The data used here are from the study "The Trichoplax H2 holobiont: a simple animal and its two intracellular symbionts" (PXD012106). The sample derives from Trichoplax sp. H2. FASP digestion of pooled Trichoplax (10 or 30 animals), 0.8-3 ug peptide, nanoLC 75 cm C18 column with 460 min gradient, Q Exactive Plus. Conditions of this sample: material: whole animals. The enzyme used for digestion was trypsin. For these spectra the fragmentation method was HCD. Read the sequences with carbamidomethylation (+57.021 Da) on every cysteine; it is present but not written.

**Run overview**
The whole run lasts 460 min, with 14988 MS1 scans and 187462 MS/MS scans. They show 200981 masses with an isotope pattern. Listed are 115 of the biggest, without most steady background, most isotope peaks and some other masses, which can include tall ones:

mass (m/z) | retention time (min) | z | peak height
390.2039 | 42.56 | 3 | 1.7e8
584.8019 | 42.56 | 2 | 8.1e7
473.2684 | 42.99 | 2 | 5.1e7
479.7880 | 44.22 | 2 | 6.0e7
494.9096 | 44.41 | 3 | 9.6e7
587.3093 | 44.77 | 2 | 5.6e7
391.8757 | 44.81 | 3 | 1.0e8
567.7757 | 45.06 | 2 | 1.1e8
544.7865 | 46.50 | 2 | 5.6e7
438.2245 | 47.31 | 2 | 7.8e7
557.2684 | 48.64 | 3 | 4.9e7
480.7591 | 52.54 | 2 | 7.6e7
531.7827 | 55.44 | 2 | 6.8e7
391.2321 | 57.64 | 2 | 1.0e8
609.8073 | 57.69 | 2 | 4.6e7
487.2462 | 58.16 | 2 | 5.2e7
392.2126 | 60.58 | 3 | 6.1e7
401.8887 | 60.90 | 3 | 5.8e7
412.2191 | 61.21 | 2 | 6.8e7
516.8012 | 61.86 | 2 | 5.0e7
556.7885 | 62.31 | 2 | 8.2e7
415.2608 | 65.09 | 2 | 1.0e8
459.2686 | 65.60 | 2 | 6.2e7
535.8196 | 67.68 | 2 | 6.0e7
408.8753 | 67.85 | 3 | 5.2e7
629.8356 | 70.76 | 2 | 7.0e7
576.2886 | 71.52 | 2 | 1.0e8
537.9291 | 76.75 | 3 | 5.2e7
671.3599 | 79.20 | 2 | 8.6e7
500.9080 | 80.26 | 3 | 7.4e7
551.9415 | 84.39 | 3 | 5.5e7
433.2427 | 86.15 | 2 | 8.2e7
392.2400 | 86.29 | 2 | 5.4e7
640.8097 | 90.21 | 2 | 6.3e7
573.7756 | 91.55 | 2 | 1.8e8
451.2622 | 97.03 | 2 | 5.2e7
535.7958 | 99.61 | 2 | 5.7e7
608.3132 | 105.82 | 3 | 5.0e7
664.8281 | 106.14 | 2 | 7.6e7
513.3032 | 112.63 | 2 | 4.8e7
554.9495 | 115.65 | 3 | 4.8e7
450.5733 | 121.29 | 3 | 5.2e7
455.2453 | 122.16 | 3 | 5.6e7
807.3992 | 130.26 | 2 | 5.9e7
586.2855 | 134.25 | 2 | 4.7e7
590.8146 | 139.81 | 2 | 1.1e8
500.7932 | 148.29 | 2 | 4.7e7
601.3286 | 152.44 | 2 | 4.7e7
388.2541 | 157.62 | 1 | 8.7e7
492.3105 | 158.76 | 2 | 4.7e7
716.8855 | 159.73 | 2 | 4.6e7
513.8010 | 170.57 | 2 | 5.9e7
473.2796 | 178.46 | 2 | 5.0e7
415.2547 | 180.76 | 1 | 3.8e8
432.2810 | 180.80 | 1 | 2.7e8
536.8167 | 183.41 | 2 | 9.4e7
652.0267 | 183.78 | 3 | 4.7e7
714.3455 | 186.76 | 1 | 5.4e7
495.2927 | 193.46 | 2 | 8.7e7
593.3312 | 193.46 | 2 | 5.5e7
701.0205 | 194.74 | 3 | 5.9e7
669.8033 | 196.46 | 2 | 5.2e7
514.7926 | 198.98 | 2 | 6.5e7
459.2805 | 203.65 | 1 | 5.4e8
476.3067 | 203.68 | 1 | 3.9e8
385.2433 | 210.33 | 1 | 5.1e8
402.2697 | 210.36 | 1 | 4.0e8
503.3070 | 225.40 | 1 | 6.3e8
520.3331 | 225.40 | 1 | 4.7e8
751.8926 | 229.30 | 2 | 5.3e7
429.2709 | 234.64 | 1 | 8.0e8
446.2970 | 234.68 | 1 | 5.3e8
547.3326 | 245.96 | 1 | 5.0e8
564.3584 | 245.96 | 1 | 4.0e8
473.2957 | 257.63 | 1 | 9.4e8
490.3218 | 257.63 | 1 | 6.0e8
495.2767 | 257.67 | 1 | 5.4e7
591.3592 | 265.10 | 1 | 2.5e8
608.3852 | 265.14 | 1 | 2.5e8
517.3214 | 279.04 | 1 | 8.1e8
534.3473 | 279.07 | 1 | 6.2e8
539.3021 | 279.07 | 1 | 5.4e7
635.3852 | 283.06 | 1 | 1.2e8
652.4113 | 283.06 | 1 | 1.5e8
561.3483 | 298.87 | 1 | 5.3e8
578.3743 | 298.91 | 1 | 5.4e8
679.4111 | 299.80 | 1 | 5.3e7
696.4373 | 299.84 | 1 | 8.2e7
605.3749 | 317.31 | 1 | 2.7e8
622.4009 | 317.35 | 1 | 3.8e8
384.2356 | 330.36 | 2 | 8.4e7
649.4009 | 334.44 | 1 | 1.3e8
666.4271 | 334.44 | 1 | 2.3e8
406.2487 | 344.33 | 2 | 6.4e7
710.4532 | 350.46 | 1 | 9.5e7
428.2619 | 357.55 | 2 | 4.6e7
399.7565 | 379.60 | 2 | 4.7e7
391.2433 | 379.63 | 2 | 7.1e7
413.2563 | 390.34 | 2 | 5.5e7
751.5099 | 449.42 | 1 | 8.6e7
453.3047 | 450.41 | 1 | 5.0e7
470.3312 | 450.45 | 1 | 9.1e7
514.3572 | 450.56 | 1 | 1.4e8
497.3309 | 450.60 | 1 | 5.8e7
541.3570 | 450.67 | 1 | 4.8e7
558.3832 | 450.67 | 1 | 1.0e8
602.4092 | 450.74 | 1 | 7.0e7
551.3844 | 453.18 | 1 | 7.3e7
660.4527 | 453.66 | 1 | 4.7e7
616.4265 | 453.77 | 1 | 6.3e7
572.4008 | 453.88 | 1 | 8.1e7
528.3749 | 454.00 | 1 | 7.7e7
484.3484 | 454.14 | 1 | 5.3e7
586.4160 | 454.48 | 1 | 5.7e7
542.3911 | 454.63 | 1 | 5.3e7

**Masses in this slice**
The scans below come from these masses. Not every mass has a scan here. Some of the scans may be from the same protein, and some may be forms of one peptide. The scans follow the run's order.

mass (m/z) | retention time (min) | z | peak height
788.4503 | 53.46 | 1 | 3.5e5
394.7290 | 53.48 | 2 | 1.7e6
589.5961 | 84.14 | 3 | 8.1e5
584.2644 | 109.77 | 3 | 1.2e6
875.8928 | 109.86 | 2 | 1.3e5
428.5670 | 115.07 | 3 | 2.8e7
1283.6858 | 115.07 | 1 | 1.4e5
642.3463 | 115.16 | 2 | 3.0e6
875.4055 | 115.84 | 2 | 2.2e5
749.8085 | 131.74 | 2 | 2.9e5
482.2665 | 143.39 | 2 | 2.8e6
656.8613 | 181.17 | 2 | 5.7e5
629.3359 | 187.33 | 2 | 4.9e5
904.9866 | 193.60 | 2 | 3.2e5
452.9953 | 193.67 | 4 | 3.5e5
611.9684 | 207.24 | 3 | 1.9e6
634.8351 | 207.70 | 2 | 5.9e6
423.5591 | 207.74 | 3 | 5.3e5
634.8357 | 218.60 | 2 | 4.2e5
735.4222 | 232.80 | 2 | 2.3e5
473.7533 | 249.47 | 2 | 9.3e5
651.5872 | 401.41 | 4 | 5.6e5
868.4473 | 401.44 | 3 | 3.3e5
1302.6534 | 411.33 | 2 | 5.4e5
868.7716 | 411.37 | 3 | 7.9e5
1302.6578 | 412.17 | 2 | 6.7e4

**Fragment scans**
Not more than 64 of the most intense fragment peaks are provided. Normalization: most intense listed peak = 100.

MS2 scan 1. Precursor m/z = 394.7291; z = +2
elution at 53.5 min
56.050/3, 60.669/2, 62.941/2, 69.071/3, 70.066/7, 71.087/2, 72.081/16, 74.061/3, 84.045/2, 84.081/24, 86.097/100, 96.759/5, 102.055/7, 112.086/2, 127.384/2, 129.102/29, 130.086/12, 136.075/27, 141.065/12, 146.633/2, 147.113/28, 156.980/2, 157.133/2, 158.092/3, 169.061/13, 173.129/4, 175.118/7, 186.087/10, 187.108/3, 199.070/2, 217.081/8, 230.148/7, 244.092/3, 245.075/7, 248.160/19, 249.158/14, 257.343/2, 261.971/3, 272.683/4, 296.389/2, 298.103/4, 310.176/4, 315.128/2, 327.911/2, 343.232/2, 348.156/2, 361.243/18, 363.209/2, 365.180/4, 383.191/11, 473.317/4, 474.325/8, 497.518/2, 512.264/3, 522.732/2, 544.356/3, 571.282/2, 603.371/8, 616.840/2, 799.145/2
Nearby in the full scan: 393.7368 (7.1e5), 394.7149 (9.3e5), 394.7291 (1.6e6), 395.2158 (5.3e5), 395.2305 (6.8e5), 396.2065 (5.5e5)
Possible identities: {"ANEILTK": "98%"}
Source protein: Dipeptidase (TRIADDRAFT_63860, B3RVF6, Trichoplax adhaerens)
Fragment matches: 147.113 = y1, 248.160 = y2, 361.243 = y3, 474.325 = y4, 603.371 = y5, 186.087 = b2, 315.128 = b3, 129.102 = y1-H2O, 130.086 = y1-NH3, 230.148 = y2-H2O, 343.232 = y3-H2O, 169.061 = b2-NH3, 298.103 = b3-NH3, 158.092 = a2, 244.092 = int(NE), 74.061 = T immonium, 84.045 = E-H2O immonium, 84.081 = K-NH3 immonium, 86.097 = L/I immonium, 102.055 = E immonium

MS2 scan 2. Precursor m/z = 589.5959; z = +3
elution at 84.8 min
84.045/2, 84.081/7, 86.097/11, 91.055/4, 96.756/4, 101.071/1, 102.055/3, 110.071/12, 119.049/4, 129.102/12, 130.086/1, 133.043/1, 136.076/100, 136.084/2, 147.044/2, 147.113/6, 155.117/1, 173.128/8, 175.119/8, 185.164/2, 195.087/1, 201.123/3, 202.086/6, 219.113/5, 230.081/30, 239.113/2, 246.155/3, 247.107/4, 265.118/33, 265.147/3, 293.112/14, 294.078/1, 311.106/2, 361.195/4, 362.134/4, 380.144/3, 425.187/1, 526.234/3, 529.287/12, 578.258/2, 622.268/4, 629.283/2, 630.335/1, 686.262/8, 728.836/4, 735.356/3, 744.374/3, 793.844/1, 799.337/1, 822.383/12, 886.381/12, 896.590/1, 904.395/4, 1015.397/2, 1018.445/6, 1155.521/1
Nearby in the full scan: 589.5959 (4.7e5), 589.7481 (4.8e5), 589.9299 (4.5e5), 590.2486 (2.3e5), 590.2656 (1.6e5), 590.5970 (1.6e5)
Possible identities: {"YM[Oxidation]TVTHNCNTPWAR": "99%"}
Source protein: Dipeptidase (TRIADDRAFT_63860, B3RVF6, Trichoplax adhaerens)
Fragment matches: 175.119 = y1, 246.155 = y2, 529.287 = y4, 265.147 = y4 2+, 630.335 = y5, 744.374 = y6, 904.395 = y7, 1018.445 = y8, 1155.521 = y9, 578.258 = y9 2+, 728.836 = y12 2+, 311.106 = b2, 793.844 = y13-NH3 2+, 247.107 = b2-CH4SO, 173.128 = int(TV-CO), 201.123 = int(TV), 239.113 = int(TH), 110.071 = H immonium, 133.043 = C(cam) immonium, 136.076 = Y immonium
Probably mixed in: YESLCTM[Oxidation]MK [z=2] - 147.113 = y1, 293.112 = b2, 380.144 = b3, 425.187 = y3, 526.234 = y4, 686.262 = y5, 886.381 = y7

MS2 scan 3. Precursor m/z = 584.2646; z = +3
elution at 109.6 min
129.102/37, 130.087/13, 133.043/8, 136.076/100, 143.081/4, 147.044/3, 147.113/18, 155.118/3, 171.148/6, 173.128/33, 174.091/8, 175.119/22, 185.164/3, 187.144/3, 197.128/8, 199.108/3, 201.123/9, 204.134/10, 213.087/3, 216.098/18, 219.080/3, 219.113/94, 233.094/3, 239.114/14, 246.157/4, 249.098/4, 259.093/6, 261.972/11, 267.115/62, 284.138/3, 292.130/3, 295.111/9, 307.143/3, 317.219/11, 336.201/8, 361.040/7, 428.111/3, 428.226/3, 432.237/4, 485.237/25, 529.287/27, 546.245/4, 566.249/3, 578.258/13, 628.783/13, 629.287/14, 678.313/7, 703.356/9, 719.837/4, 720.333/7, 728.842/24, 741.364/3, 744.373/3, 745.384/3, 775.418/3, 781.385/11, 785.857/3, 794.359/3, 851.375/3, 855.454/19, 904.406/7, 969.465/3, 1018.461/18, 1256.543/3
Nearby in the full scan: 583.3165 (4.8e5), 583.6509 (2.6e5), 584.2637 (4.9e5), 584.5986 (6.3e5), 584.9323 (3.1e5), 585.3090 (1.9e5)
Against scan 2, this peptide measures about 15.99 Da lighter. Shared peaks include that scan's y1, y2, y4, y6, y7, y8, y9 2+ and y12 2+. Moved by the same mass: that scan's b2 to 295.111.
Possible identities: {"YMTVTHNCNTPWAR": "99%"}
Source protein: Dipeptidase (TRIADDRAFT_63860, B3RVF6, Trichoplax adhaerens)
Fragment matches: 175.119 = y1, 246.157 = y2, 432.237 = y3, 529.287 = y4, 744.373 = y6, 904.406 = y7, 1018.461 = y8, 578.258 = y9 2+, 1256.543 = y10, 628.783 = y10 2+, 678.313 = y11 2+, 728.842 = y12 2+, 794.359 = y13 2+, 295.111 = b2, 719.837 = y12-H2O 2+, 720.333 = y12-NH3 2+, 785.857 = y13-NH3 2+, 267.115 = a2, 173.128 = int(TV-CO), 199.108 = int(TP), 201.123 = int(TV), 216.098 = int(NT), 233.094 = int(MT), 239.114 = int(TH), 284.138 = int(PW), 133.043 = C(cam) immonium, 136.076 = Y immonium, 629.287 = y10 2+ 13C

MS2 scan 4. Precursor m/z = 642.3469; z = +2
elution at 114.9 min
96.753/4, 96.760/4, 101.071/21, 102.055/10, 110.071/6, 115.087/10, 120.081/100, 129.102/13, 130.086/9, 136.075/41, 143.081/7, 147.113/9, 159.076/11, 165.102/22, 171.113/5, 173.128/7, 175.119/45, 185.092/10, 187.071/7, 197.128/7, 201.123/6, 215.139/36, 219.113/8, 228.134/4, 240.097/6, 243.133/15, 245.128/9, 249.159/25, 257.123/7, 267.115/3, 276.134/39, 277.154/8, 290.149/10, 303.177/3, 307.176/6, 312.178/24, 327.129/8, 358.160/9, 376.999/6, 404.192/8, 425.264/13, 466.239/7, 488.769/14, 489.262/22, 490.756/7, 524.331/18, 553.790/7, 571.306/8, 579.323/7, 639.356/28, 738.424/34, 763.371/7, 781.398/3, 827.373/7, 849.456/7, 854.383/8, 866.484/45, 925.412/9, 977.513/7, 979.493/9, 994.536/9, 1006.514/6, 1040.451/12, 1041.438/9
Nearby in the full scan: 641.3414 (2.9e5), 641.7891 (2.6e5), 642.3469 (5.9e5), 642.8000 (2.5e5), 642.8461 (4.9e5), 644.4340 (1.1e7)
Possible identities: {"AAFQQVDVIHR": "99%"}
Source protein: Dipeptidase (TRIADDRAFT_63860, B3RVF6, Trichoplax adhaerens)
Fragment matches: 175.119 = y1, 312.178 = y2, 425.264 = y3, 524.331 = y4, 639.356 = y5, 738.424 = y6, 866.484 = y7, 994.536 = y8, 571.306 = y9 2+, 143.081 = b2, 290.149 = b3, 849.456 = y7-NH3, 977.513 = y8-NH3, 488.769 = y8-H2O 2+, 489.262 = y8-NH3 2+, 115.087 = a2, 219.113 = int(AF), 228.134 = int(QV), 257.123 = int(QQ), 276.134 = int(FQ), 404.192 = int(FQQ), 101.071 = Q immonium, 110.071 = H immonium, 120.081 = F immonium
Probably mixed in: LEDACDLYQR [z=2] - 243.133 = b2, 303.177 = y2, 358.160 = b3, 466.239 = y3, 579.323 = y4, 854.383 = y6, 925.412 = y7, 1040.451 = y8

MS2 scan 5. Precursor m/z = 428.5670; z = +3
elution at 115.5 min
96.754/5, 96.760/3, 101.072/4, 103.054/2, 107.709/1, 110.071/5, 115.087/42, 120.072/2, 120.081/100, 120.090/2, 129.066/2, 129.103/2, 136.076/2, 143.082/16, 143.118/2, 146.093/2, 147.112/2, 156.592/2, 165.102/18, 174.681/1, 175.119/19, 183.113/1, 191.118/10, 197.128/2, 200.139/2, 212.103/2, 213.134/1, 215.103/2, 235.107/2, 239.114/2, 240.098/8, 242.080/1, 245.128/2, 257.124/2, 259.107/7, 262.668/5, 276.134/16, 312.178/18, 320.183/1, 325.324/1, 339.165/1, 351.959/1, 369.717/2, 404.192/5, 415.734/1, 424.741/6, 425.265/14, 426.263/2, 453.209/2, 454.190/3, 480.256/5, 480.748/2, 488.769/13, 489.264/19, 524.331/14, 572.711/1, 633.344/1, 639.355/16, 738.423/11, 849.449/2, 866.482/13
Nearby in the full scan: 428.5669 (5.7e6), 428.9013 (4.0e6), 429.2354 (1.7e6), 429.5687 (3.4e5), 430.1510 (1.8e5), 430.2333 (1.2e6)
Same neutral mass as scan 4, at another charge. Recurring here: scan 4's b2, y1, y2, y3, y4, y5, y6 and y7.
Possible identities: {"AAFQQVDVIHR": "99%"}
Source protein: Dipeptidase (TRIADDRAFT_63860, B3RVF6, Trichoplax adhaerens)
Fragment matches: 175.119 = y1, 312.178 = y2, 156.592 = y2 2+, 425.265 = y3, 213.134 = y3 2+, 524.331 = y4, 262.668 = y4 2+, 639.355 = y5, 320.183 = y5 2+, 738.423 = y6, 369.717 = y6 2+, 866.482 = y7, 143.082 = b2, 849.449 = y7-NH3, 424.741 = y7-H2O 2+, 488.769 = y8-H2O 2+, 489.264 = y8-NH3 2+, 115.087 = a2, 215.103 = int(VD), 257.124 = int(QQ), 276.134 = int(FQ), 404.192 = int(FQQ), 101.072 = Q immonium, 110.071 = H immonium, 120.081 = F immonium

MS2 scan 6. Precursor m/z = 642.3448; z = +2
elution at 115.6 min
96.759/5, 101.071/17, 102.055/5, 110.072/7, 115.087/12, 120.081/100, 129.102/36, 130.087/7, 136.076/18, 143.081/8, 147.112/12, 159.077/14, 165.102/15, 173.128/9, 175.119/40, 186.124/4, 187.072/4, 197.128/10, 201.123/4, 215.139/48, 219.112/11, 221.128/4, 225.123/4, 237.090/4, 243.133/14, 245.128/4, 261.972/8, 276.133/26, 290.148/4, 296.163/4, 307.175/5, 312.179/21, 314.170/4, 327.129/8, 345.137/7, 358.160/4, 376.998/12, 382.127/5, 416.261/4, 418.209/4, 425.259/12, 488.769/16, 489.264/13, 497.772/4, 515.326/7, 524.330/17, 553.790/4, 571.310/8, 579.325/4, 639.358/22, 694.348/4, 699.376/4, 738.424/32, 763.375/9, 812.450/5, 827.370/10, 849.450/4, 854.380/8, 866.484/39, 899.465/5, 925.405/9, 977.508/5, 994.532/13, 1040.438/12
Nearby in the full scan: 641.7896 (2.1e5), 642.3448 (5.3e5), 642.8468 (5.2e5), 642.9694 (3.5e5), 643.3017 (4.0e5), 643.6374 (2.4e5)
The same neutral mass as scan 5, in a different charge state and at about the same time. Recurring here: scan 5's b2, y1, y2, y3, y4, y5, y6 and y7.
Possible identities: {"AAFQQVDVIHR": "99%"}
Source protein: Dipeptidase (TRIADDRAFT_63860, B3RVF6, Trichoplax adhaerens)
Fragment matches: 175.119 = y1, 312.179 = y2, 425.259 = y3, 524.330 = y4, 639.358 = y5, 738.424 = y6, 866.484 = y7, 994.532 = y8, 497.772 = y8 2+, 571.310 = y9 2+, 143.081 = b2, 290.148 = b3, 418.209 = b4, 849.450 = y7-NH3, 977.508 = y8-NH3, 488.769 = y8-H2O 2+, 489.264 = y8-NH3 2+, 115.087 = a2, 219.112 = int(AF), 276.133 = int(FQ), 314.170 = int(VDV), 101.071 = Q immonium, 110.072 = H immonium, 120.081 = F immonium

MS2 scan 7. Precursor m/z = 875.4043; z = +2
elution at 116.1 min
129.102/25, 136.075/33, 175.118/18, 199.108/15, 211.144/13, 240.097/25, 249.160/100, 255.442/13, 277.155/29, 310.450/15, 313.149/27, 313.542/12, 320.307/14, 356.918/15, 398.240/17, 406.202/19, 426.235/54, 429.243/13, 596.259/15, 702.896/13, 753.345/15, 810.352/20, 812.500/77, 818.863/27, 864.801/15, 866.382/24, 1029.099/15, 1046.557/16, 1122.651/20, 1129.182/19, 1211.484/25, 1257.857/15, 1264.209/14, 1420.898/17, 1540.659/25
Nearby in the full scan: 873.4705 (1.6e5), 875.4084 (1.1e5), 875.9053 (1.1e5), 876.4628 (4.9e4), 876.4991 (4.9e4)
Possible identities: {"IPTNIETDNYGNNER": "90%"}
Source protein: RRM domain-containing protein (TRIADDRAFT_61835, B3SC35, Trichoplax adhaerens)
Fragment matches: 175.118 = y1, 866.382 = y7, 1211.484 = y10, 818.863 = y14 2+, 211.144 = b2, 426.235 = b4, 810.352 = y14-NH3 2+, 398.240 = a4, 313.149 = int(PTN), 136.075 = Y immonium

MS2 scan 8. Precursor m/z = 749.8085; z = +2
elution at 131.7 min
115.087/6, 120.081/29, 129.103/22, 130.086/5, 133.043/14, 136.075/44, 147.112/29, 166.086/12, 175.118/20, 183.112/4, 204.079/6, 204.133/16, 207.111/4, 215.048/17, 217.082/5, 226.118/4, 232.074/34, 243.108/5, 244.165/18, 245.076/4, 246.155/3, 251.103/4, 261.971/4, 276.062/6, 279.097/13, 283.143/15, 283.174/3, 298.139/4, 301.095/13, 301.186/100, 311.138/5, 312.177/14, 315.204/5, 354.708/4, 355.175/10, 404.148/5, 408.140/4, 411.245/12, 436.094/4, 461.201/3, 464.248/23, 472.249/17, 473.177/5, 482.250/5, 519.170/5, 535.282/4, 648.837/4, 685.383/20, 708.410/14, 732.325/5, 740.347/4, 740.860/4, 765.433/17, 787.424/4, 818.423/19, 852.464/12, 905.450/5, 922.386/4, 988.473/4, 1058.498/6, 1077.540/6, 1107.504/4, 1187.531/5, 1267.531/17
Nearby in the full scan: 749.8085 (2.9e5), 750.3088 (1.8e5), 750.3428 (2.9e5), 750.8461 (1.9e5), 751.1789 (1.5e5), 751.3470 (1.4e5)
Possible identities: {"ACCDSSPWAYPGK": "99%"}
Source protein: Dipeptidase (TRIADDRAFT_63860, B3RVF6, Trichoplax adhaerens)
Fragment matches: 147.112 = y1, 204.133 = y2, 301.186 = y3, 464.248 = y4, 535.282 = y5, 818.423 = y7, 905.450 = y8, 1107.504 = y10, 1267.531 = y11, 232.074 = b2, 129.103 = y1-H2O, 130.086 = y1-NH3, 283.174 = y3-H2O, 204.079 = a2, 276.062 = int(CD), 355.175 = int(PWA), 436.094 = int(CCD), 133.043 = C(cam) immonium, 136.075 = Y immonium

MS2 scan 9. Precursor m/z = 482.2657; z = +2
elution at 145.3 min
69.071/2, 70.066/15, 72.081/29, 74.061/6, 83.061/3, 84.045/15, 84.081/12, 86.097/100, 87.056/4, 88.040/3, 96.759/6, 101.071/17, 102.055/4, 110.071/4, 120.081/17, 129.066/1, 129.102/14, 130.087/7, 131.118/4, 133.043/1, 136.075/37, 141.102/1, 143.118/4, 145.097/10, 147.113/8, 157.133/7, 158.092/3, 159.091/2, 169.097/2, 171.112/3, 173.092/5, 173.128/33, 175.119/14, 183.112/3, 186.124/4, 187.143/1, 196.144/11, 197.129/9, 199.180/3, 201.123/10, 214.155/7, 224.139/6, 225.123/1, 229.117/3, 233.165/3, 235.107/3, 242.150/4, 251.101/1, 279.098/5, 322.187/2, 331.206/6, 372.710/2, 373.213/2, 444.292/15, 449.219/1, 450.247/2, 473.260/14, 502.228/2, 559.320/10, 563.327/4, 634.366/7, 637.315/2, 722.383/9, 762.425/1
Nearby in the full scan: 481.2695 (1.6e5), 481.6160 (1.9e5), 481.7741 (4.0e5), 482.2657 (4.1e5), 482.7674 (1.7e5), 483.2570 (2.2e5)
Possible identities: {"QLYDLGVR": "99%"}
Source protein: Dipeptidase (TRIADDRAFT_63860, B3RVF6, Trichoplax adhaerens)
Fragment matches: 175.119 = y1, 331.206 = y3, 444.292 = y4, 559.320 = y5, 722.383 = y6, 242.150 = b2, 158.092 = y1-NH3, 224.139 = b2-H2O, 225.123 = b2-NH3, 502.228 = b4-H2O, 101.071 = a1, 214.155 = a2, 473.260 = precursor-H2O 2+, 143.118 = int(LG-CO), 171.112 = int(LG), 201.123 = int(DL-CO), 229.117 = int(DL), 251.101 = int(YD-CO), 279.098 = int(YD), 72.081 = V immonium, 84.045 = Q-NH3 immonium, 86.097 = L/I immonium, 88.040 = D immonium, 136.075 = Y immonium

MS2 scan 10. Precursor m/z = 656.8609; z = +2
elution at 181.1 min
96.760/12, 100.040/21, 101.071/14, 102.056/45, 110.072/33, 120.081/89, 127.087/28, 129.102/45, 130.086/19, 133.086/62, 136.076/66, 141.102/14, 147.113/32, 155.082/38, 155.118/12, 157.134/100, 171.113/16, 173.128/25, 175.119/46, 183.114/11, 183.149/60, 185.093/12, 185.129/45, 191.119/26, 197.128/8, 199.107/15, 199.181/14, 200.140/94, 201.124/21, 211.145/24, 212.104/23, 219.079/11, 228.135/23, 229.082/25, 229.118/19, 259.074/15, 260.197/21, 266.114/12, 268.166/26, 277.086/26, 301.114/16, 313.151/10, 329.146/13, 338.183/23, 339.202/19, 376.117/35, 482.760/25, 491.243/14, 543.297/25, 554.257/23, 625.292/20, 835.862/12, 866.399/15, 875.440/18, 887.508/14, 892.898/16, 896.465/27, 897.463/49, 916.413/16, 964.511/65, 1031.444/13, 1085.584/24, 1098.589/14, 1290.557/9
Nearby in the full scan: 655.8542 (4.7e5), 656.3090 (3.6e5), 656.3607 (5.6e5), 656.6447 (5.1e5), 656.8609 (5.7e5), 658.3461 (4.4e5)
Possible identities: {"NIPIQVSDADLK": "90%"}
Source protein: RRM domain-containing protein (TRIADDRAFT_61835, B3SC35, Trichoplax adhaerens)
Fragment matches: 147.113 = y1, 260.197 = y2, 875.440 = y8, 1085.584 = y10, 543.297 = y10 2+, 228.135 = b2, 129.102 = y1-H2O, 130.086 = y1-NH3, 200.140 = a2, 101.071 = Q immonium

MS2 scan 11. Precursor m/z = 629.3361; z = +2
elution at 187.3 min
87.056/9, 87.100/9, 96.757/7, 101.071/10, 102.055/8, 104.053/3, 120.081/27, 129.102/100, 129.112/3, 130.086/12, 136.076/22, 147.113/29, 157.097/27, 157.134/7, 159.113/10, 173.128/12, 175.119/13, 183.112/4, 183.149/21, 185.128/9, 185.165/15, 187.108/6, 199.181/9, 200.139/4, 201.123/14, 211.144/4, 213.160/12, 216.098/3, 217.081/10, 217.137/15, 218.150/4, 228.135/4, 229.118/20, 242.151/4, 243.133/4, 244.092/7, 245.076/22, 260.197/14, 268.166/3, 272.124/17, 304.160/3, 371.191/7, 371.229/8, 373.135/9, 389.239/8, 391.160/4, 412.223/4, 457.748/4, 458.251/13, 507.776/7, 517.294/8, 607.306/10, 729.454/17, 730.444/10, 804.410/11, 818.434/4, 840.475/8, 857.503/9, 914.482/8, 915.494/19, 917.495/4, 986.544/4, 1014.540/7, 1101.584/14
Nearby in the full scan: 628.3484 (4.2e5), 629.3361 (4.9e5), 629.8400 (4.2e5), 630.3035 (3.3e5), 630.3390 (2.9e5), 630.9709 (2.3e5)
Possible identities: {"GVDEQVLQELK": "99%"}
Source protein: Uncharacterized protein (TRIADDRAFT_61892, B3SC95, Trichoplax adhaerens)
Fragment matches: 147.113 = y1, 260.197 = y2, 389.239 = y3, 517.294 = y4, 729.454 = y6, 857.503 = y7, 986.544 = y8, 1101.584 = y9, 157.097 = b2, 272.124 = b3, 130.086 = y1-NH3, 371.229 = y3-H2O, 840.475 = y7-NH3, 129.102 = a2, 371.191 = int(LQE), 373.135 = int(DEQ), 101.071 = Q immonium, 102.055 = E immonium

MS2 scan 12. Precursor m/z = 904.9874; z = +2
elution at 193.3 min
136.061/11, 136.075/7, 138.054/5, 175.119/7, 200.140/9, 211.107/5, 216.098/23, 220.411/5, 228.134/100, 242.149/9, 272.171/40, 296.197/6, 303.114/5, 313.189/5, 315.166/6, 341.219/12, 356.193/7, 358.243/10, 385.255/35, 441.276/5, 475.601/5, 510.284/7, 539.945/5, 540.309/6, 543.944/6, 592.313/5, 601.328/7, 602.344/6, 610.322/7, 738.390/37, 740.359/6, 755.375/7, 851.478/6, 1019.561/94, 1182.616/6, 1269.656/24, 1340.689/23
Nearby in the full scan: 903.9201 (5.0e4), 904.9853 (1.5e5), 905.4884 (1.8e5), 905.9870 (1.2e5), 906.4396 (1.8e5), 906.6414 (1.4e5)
Possible identities: {"LNIQASYPAIHTDIPR": "99%"}
Source protein: Dipeptidase (TRIADDRAFT_63860, B3RVF6, Trichoplax adhaerens)
Fragment matches: 175.119 = y1, 272.171 = y2, 385.255 = y3, 601.328 = y5, 738.390 = y6, 851.478 = y7, 1019.561 = y9, 510.284 = y9 2+, 1182.616 = y10, 1269.656 = y11, 1340.689 = y12, 228.134 = b2, 341.219 = b3, 540.309 = b5, 211.107 = b2-NH3, 610.322 = b6-NH3, 200.140 = a2, 242.149 = int(IQ), 313.189 = int(IQA), 356.193 = int(NIQ), 136.075 = Y immonium

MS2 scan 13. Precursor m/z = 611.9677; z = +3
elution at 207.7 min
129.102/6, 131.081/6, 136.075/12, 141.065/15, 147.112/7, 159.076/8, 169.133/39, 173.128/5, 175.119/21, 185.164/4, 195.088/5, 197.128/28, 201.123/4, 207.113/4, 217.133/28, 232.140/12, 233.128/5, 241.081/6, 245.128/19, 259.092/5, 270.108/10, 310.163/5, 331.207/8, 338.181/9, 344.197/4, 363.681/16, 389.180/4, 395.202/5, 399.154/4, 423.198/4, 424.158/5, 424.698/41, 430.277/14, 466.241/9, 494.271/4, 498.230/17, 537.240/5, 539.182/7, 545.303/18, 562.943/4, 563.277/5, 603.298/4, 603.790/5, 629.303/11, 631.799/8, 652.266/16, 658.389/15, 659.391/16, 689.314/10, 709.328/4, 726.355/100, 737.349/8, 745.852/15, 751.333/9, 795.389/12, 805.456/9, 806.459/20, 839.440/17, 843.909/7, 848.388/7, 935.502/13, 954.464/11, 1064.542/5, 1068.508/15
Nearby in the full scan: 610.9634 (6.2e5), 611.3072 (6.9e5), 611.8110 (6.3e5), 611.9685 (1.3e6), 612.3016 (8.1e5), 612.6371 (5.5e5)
Possible identities: {"FPVIDGHNDLPYQYR": "99%"}
Source protein: Dipeptidase (TRIADDRAFT_63860, B3RVF6, Trichoplax adhaerens)
Fragment matches: 175.119 = y1, 338.181 = y2, 466.241 = y3, 629.303 = y4, 726.355 = y5, 363.681 = y5 2+, 839.440 = y6, 954.464 = y7, 1068.508 = y8, 631.799 = y10 2+, 689.314 = y11 2+, 745.852 = y12 2+, 795.389 = y13 2+, 843.909 = y14 2+, 562.943 = y14 3+, 245.128 = b2, 344.197 = b3, 498.230 = b9 2+, 603.298 = b11 2+, 709.328 = y5-NH3, 217.133 = a2, 169.133 = int(PV-CO), 195.088 = int(GH), 197.128 = int(PV), 389.180 = int(PYQ), 423.198 = int(IDGH), 424.158 = int(DGHN), 136.075 = Y immonium, 563.277 = y14 3+ 13C

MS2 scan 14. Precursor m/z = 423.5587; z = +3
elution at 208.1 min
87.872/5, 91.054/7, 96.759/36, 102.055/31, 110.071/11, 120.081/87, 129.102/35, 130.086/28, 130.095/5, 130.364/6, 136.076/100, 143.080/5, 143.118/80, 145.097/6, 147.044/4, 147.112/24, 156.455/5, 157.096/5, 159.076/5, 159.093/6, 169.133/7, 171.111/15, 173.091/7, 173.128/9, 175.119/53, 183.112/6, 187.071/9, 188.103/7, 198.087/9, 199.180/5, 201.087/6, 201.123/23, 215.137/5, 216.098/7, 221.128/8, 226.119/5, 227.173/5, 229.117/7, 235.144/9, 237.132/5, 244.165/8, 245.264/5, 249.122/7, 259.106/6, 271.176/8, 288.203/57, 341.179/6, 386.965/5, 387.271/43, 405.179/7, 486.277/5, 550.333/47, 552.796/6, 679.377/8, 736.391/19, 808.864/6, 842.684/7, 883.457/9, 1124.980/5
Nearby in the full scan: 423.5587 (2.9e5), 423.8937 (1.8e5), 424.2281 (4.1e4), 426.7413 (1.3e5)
Possible identities: {"GLNTFGEYVIR": "99%"}
Source protein: Dipeptidase (TRIADDRAFT_63860, B3RVF6, Trichoplax adhaerens)
Fragment matches: 175.119 = y1, 288.203 = y2, 387.271 = y3, 550.333 = y4, 679.377 = y5, 736.391 = y6, 883.457 = y7, 171.111 = b2, 271.176 = y2-NH3, 143.118 = a2, 159.076 = int(GE-CO), 187.071 = int(GE), 188.103 = int(NT-CO), 198.087 = int(NT-H2O), 216.098 = int(NT), 221.128 = int(TF-CO), 249.122 = int(TF), 102.055 = E immonium, 120.081 = F immonium, 136.076 = Y immonium

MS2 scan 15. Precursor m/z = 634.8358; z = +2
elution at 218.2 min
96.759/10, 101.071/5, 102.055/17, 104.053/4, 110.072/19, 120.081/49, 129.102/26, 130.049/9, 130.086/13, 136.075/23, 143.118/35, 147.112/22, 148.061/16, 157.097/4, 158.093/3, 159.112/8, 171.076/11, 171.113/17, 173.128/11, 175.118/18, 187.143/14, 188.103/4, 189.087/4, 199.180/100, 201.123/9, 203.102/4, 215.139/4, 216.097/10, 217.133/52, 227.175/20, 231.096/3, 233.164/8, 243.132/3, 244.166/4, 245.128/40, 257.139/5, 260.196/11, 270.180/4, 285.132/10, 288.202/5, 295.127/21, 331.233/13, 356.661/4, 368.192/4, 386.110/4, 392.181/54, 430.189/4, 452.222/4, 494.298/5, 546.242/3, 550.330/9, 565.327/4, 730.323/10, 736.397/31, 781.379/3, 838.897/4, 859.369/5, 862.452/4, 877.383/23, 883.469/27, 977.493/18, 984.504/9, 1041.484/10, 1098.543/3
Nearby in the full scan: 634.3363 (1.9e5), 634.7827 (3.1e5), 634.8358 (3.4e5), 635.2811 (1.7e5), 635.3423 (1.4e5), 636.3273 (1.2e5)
Same neutral mass as scan 14, at another charge, but 10 min later. The peaks in common include that scan's b2, y1, y2, y4, y6 and y7.
Possible identities: {"GLNTFGEYVIR": "99%"}
Source protein: Dipeptidase (TRIADDRAFT_63860, B3RVF6, Trichoplax adhaerens)
Fragment matches: 175.118 = y1, 288.202 = y2, 550.330 = y4, 736.397 = y6, 883.469 = y7, 984.504 = y8, 1098.543 = y9, 171.113 = b2, 158.093 = y1-NH3, 368.192 = b4-H2O, 143.118 = a2, 392.181 = int(EYV), 102.055 = E immonium, 120.081 = F immonium, 136.075 = Y immonium

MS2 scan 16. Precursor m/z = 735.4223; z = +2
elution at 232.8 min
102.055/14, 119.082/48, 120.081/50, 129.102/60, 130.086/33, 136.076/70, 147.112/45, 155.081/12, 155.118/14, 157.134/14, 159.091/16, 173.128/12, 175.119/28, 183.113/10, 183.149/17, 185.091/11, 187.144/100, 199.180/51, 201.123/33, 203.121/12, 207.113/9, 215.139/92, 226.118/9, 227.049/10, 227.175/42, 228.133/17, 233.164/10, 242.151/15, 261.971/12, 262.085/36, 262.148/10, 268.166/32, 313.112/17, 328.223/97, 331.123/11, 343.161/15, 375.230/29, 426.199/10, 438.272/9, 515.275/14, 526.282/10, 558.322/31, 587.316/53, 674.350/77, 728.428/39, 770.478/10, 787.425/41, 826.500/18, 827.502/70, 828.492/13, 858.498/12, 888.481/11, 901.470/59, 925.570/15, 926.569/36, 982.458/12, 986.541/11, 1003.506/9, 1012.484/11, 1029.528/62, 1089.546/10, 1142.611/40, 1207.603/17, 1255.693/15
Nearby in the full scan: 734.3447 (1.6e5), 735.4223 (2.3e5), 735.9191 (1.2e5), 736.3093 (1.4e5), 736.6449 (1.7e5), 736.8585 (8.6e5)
Possible identities: {"TILIQNLSPDISR": "99%"}
Source protein: RRM domain-containing protein (TRIADDRAFT_61835, B3SC35, Trichoplax adhaerens)
Fragment matches: 175.119 = y1, 262.148 = y2, 375.230 = y3, 587.316 = y5, 674.350 = y6, 787.425 = y7, 901.470 = y8, 1029.528 = y9, 515.275 = y9 2+, 1142.611 = y10, 1255.693 = y11, 215.139 = b2, 328.223 = b3, 187.144 = a2

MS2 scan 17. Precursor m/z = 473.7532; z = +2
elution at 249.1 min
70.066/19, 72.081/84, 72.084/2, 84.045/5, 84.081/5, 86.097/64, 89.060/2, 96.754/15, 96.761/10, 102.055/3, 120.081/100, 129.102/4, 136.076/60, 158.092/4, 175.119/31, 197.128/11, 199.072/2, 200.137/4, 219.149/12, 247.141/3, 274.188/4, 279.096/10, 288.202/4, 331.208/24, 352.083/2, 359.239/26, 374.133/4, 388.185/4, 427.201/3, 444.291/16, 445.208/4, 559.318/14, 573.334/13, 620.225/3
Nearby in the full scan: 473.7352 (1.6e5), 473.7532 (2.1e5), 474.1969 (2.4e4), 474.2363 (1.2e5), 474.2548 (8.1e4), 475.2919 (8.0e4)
Relative to scan 9, the neutral mass is about 17.02 Da lighter. The peaks in common include scan 9's y1, y3, y4 and y5.
Possible identities: {"[Gln->pyro-Glu]-QLYDLGVR": "99%"}
Source protein: Dipeptidase (TRIADDRAFT_63860, B3RVF6, Trichoplax adhaerens)
Fragment matches: 175.119 = y1, 274.188 = y2, 331.208 = y3, 444.291 = y4, 559.318 = y5, 388.185 = b3, 158.092 = y1-NH3, 84.045 = a1, 197.128 = a2, 279.096 = int(YD), 72.081 = V immonium, 86.097 = L/I immonium, 136.076 = Y immonium

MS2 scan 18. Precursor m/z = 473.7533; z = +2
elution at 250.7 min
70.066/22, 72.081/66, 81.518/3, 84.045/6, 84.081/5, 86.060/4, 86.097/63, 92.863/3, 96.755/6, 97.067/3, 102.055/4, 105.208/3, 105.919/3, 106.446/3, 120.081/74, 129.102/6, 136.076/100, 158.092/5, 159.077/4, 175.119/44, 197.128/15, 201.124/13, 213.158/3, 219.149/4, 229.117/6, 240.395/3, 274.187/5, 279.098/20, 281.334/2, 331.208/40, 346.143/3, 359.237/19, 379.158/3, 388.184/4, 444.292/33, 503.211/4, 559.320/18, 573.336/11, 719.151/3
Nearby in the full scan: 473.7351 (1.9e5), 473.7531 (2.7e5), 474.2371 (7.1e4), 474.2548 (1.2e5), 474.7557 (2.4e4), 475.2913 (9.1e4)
The same precursor as scan 17, but 2 min later. Recurring here: that scan's b3, y1, y2, y3, y4 and y5.
Possible identities: {"[Gln->pyro-Glu]-QLYDLGVR": "99%"}
Source protein: Dipeptidase (TRIADDRAFT_63860, B3RVF6, Trichoplax adhaerens)
Fragment matches: 175.119 = y1, 274.187 = y2, 331.208 = y3, 444.292 = y4, 559.320 = y5, 388.184 = b3, 503.211 = b4, 158.092 = y1-NH3, 84.045 = a1, 197.128 = a2, 201.124 = int(DL-CO), 229.117 = int(DL), 279.098 = int(YD), 72.081 = V immonium, 86.097 = L/I immonium, 136.076 = Y immonium

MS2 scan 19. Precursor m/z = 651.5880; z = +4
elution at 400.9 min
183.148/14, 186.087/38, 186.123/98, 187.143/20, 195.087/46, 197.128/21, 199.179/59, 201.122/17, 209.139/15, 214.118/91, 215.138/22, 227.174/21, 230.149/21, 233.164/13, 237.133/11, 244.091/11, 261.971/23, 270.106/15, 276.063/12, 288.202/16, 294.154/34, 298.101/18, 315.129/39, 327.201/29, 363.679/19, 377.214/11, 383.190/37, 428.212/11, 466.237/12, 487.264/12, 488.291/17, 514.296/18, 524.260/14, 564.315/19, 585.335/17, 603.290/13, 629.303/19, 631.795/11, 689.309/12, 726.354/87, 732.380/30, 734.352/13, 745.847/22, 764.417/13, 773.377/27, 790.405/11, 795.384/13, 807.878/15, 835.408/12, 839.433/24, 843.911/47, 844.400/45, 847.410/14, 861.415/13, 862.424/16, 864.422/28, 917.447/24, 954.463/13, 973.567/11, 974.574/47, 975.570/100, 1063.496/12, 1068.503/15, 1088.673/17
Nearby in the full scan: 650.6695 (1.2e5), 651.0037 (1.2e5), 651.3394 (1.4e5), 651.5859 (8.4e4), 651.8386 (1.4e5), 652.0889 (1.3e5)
Relative to scan 13, the neutral mass is about 769.44 Da heavier. Shared peaks include scan 13's y6, y7, y8, y10 2+, y11 2+, y12 2+, y13 2+ and y14 2+.
Possible identities: {"ANEILTKFPVIDGHNDLPYQYR": "99%"}
Source protein: Dipeptidase (TRIADDRAFT_63860, B3RVF6, Trichoplax adhaerens)
Fragment matches: 466.237 = y3, 629.303 = y4, 726.354 = y5, 363.679 = y5 2+, 839.433 = y6, 954.463 = y7, 1068.503 = y8, 603.290 = y9 2+, 631.795 = y10 2+, 689.309 = y11 2+, 745.847 = y12 2+, 795.384 = y13 2+, 843.911 = y14 2+, 917.447 = y15 2+, 186.087 = b2, 315.129 = b3, 428.212 = b4, 835.408 = y14-NH3 2+, 298.101 = b3-NH3, 377.214 = b7-NH3 2+

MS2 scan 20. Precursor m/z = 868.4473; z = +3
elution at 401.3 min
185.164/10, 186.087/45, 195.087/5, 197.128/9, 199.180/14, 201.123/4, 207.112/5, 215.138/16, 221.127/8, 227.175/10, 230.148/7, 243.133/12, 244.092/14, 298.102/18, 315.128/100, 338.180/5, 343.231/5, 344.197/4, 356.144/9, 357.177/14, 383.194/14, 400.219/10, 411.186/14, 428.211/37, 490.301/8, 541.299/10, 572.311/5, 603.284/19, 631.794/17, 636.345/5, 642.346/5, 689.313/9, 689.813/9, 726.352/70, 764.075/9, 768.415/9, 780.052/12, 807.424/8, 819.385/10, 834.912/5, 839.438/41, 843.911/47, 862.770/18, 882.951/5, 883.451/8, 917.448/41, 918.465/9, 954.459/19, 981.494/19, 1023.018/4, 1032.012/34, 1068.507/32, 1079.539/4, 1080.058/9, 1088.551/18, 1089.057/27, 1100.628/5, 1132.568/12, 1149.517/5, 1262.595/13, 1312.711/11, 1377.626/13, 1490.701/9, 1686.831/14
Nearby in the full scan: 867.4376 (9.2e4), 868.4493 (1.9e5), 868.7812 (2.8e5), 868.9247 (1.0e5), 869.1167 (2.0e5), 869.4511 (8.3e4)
The same neutral mass as scan 19, in a different charge state and at about the same time. Shared peaks include scan 19's y6, y7, y8, y9 2+, y10 2+, y11 2+, y14 2+ and y15 2+.
Possible identities: {"ANEILTKFPVIDGHNDLPYQYR": "99%"}
Source protein: Dipeptidase (TRIADDRAFT_63860, B3RVF6, Trichoplax adhaerens)
Fragment matches: 338.180 = y2, 726.352 = y5, 839.438 = y6, 954.459 = y7, 1068.507 = y8, 603.284 = y9 2+, 1262.595 = y10, 631.794 = y10 2+, 1377.626 = y11, 689.313 = y11 2+, 1490.701 = y12, 1686.831 = y14, 843.911 = y14 2+, 917.448 = y15 2+, 981.494 = y16 2+, 1032.012 = y17 2+, 1088.551 = y18 2+, 186.087 = b2, 315.128 = b3, 428.211 = b4, 541.299 = b5, 642.346 = b6, 768.415 = b14 2+, 882.951 = b16 2+, 834.912 = y14-H2O 2+, 1023.018 = y17-H2O 2+, 1079.539 = y18-H2O 2+, 1080.058 = y18-NH3 2+, 298.102 = b3-NH3, 411.186 = b4-NH3, 400.219 = a4, 862.770 = precursor-NH3 3+, 195.087 = int(GH), 197.128 = int(PV), 199.180 = int(IL-CO), 215.138 = int(LT), 227.175 = int(IL), 230.148 = int(TK), 243.133 = int(EI), 244.092 = int(NE), 343.231 = int(LTK), 344.197 = int(FPV), 357.177 = int(NEI), 490.301 = int(LTKF), 689.813 = y11 2+ 13C, 883.451 = b16 2+ 13C, 1089.057 = y18 2+ 13C

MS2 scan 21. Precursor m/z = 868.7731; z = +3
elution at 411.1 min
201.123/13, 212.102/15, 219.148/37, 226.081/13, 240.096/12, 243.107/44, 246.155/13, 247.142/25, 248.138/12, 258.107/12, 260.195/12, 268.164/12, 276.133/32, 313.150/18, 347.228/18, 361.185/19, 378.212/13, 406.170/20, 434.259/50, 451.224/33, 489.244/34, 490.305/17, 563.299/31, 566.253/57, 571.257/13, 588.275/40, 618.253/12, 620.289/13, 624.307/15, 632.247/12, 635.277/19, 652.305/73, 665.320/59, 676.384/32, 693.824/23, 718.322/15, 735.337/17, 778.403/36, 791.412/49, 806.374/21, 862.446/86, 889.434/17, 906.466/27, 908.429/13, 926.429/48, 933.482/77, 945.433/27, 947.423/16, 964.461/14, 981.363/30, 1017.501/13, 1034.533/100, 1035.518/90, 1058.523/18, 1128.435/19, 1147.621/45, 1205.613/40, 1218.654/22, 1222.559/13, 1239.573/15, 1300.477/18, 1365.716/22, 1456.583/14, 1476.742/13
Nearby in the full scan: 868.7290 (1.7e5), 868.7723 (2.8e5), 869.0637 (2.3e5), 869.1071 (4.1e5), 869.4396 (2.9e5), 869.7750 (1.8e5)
Possible identities: {"FVNQYPNTFQFALTAADIESSLK": "99%"}
Source protein: Dipeptidase (TRIADDRAFT_63860, B3RVF6, Trichoplax adhaerens)
Fragment matches: 260.195 = y2, 347.228 = y3, 434.259 = y4, 563.299 = y5, 676.384 = y6, 791.412 = y7, 862.446 = y8, 933.482 = y9, 1034.533 = y10, 1147.621 = y11, 1218.654 = y12, 1365.716 = y13, 1058.523 = y19 2+, 247.142 = b2, 361.185 = b3, 489.244 = b4, 652.305 = b5, 1239.573 = b10, 1017.501 = y10-NH3, 1476.742 = y14-NH3, 635.277 = b5-NH3, 947.423 = b8-NH3, 1222.559 = b10-NH3, 219.148 = a2, 624.307 = a5, 201.123 = int(SL), 212.102 = int(PN), 243.107 = int(NQ), 248.138 = int(FQ-CO), 258.107 = int(AAD), 276.133 = int(FQ), 313.150 = int(PNT), 406.170 = int(NQY), 588.275 = int(PNTFQ), 735.337 = int(PNTFQF)

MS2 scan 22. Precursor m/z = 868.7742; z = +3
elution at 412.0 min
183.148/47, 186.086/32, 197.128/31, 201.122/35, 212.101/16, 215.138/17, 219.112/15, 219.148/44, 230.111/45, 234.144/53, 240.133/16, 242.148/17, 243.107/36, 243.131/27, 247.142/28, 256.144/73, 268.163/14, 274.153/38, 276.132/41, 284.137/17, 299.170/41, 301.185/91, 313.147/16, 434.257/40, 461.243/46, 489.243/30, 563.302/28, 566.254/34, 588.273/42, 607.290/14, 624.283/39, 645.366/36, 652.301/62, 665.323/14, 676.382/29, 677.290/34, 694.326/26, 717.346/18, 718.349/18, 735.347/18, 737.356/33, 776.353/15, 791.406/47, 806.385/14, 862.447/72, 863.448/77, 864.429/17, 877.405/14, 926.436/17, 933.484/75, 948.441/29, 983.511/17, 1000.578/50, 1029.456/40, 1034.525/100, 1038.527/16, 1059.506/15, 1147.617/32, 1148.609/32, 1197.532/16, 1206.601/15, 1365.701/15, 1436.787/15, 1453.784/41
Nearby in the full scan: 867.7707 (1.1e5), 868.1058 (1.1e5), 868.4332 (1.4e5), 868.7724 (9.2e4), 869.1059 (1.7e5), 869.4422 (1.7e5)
Same precursor as scan 21. Shared peaks include that scan's y5, y6, y7, y8, y9, y10, y11 and y13.
Possible identities: {"FVNQYPNTFQFALTAADIESSLK": "98%"}
Source protein: Dipeptidase (TRIADDRAFT_63860, B3RVF6, Trichoplax adhaerens)
Fragment matches: 434.257 = y4, 563.302 = y5, 676.382 = y6, 791.406 = y7, 862.447 = y8, 933.484 = y9, 1034.525 = y10, 1147.617 = y11, 1365.701 = y13, 247.142 = b2, 489.243 = b4, 652.301 = b5, 219.148 = a2, 313.147 = int(PNT), 588.273 = int(PNTFQ), 863.448 = y8 13C

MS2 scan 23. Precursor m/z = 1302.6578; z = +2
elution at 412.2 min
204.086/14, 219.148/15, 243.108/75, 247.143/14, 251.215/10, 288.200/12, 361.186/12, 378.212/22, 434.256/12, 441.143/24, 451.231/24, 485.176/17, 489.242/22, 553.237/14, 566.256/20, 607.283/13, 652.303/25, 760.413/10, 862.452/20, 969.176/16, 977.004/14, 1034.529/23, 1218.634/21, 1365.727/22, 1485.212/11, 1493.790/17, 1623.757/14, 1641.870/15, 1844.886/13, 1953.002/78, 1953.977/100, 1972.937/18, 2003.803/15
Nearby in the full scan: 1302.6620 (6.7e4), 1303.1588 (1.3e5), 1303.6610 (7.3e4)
The same neutral mass as scan 22, at another charge and at about the same time. Recurring here: scan 22's b2, b4, b5, y4, y8, y10 and y13.
Possible identities: {"FVNQYPNTFQFALTAADIESSLK": "90%"}
Source protein: Dipeptidase (TRIADDRAFT_63860, B3RVF6, Trichoplax adhaerens)
Fragment matches: 434.256 = y4, 862.452 = y8, 1034.529 = y10, 1218.634 = y12, 1365.727 = y13, 1493.790 = y14, 1953.002 = y18, 977.004 = y18 2+, 247.143 = b2, 361.186 = b3, 489.242 = b4, 652.303 = b5, 219.148 = a2

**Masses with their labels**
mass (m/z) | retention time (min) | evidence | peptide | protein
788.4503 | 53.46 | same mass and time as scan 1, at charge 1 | ANEILTK | Dipeptidase (B3RVF6)
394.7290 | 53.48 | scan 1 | ANEILTK | Dipeptidase (B3RVF6)
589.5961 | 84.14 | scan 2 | YM[Oxidation]TVTHNCNTPWAR | Dipeptidase (B3RVF6)
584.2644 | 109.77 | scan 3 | YMTVTHNCNTPWAR | Dipeptidase (B3RVF6)
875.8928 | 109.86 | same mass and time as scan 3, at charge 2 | YMTVTHNCNTPWAR | Dipeptidase (B3RVF6)
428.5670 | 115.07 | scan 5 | AAFQQVDVIHR | Dipeptidase (B3RVF6)
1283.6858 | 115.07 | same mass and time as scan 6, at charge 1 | AAFQQVDVIHR | Dipeptidase (B3RVF6)
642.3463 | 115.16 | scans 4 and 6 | AAFQQVDVIHR | Dipeptidase (B3RVF6)
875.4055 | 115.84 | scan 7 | IPTNIETDNYGNNER | RRM domain-containing protein (B3SC35)
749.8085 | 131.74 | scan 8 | ACCDSSPWAYPGK | Dipeptidase (B3RVF6)
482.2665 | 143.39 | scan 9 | QLYDLGVR | Dipeptidase (B3RVF6)
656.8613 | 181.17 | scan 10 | NIPIQVSDADLK | RRM domain-containing protein (B3SC35)
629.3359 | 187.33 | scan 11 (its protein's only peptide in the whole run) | GVDEQVLQELK | Uncharacterized protein (B3SC95) (rests on one peptide)
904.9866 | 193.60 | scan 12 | LNIQASYPAIHTDIPR | Dipeptidase (B3RVF6)
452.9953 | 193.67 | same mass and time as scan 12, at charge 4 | LNIQASYPAIHTDIPR | Dipeptidase (B3RVF6)
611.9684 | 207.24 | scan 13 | FPVIDGHNDLPYQYR | Dipeptidase (B3RVF6)
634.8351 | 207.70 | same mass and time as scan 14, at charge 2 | GLNTFGEYVIR | Dipeptidase (B3RVF6)
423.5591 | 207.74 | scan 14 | GLNTFGEYVIR | Dipeptidase (B3RVF6)
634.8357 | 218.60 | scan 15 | GLNTFGEYVIR | Dipeptidase (B3RVF6)
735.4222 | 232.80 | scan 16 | TILIQNLSPDISR | RRM domain-containing protein (B3SC35)
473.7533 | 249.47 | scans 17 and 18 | [Gln->pyro-Glu]-QLYDLGVR | Dipeptidase (B3RVF6)
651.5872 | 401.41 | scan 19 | ANEILTKFPVIDGHNDLPYQYR | Dipeptidase (B3RVF6)
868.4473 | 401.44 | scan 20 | ANEILTKFPVIDGHNDLPYQYR | Dipeptidase (B3RVF6)
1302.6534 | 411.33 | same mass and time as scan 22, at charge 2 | FVNQYPNTFQFALTAADIESSLK | Dipeptidase (B3RVF6)
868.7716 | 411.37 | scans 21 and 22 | FVNQYPNTFQFALTAADIESSLK | Dipeptidase (B3RVF6)
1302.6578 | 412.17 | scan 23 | FVNQYPNTFQFALTAADIESSLK | Dipeptidase (B3RVF6)

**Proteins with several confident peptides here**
- Scans 1, 2, 3, 4, 5, 6, 8, 9, 12, 13, 14, 15, 17, 18, 19, 20, 21, 22 and 23: 10 peptides of Dipeptidase (TRIADDRAFT_63860, B3RVF6, Trichoplax adhaerens). These scans cover residues 29-50, 60-75, 102-135 and 160-205 of its 387 residues.
- Scans 7, 10 and 16: 3 peptides of RRM domain-containing protein (TRIADDRAFT_61835, B3SC35, Trichoplax adhaerens). These scans cover residues 149-161, 502-513 and 616-630 of its 741 residues.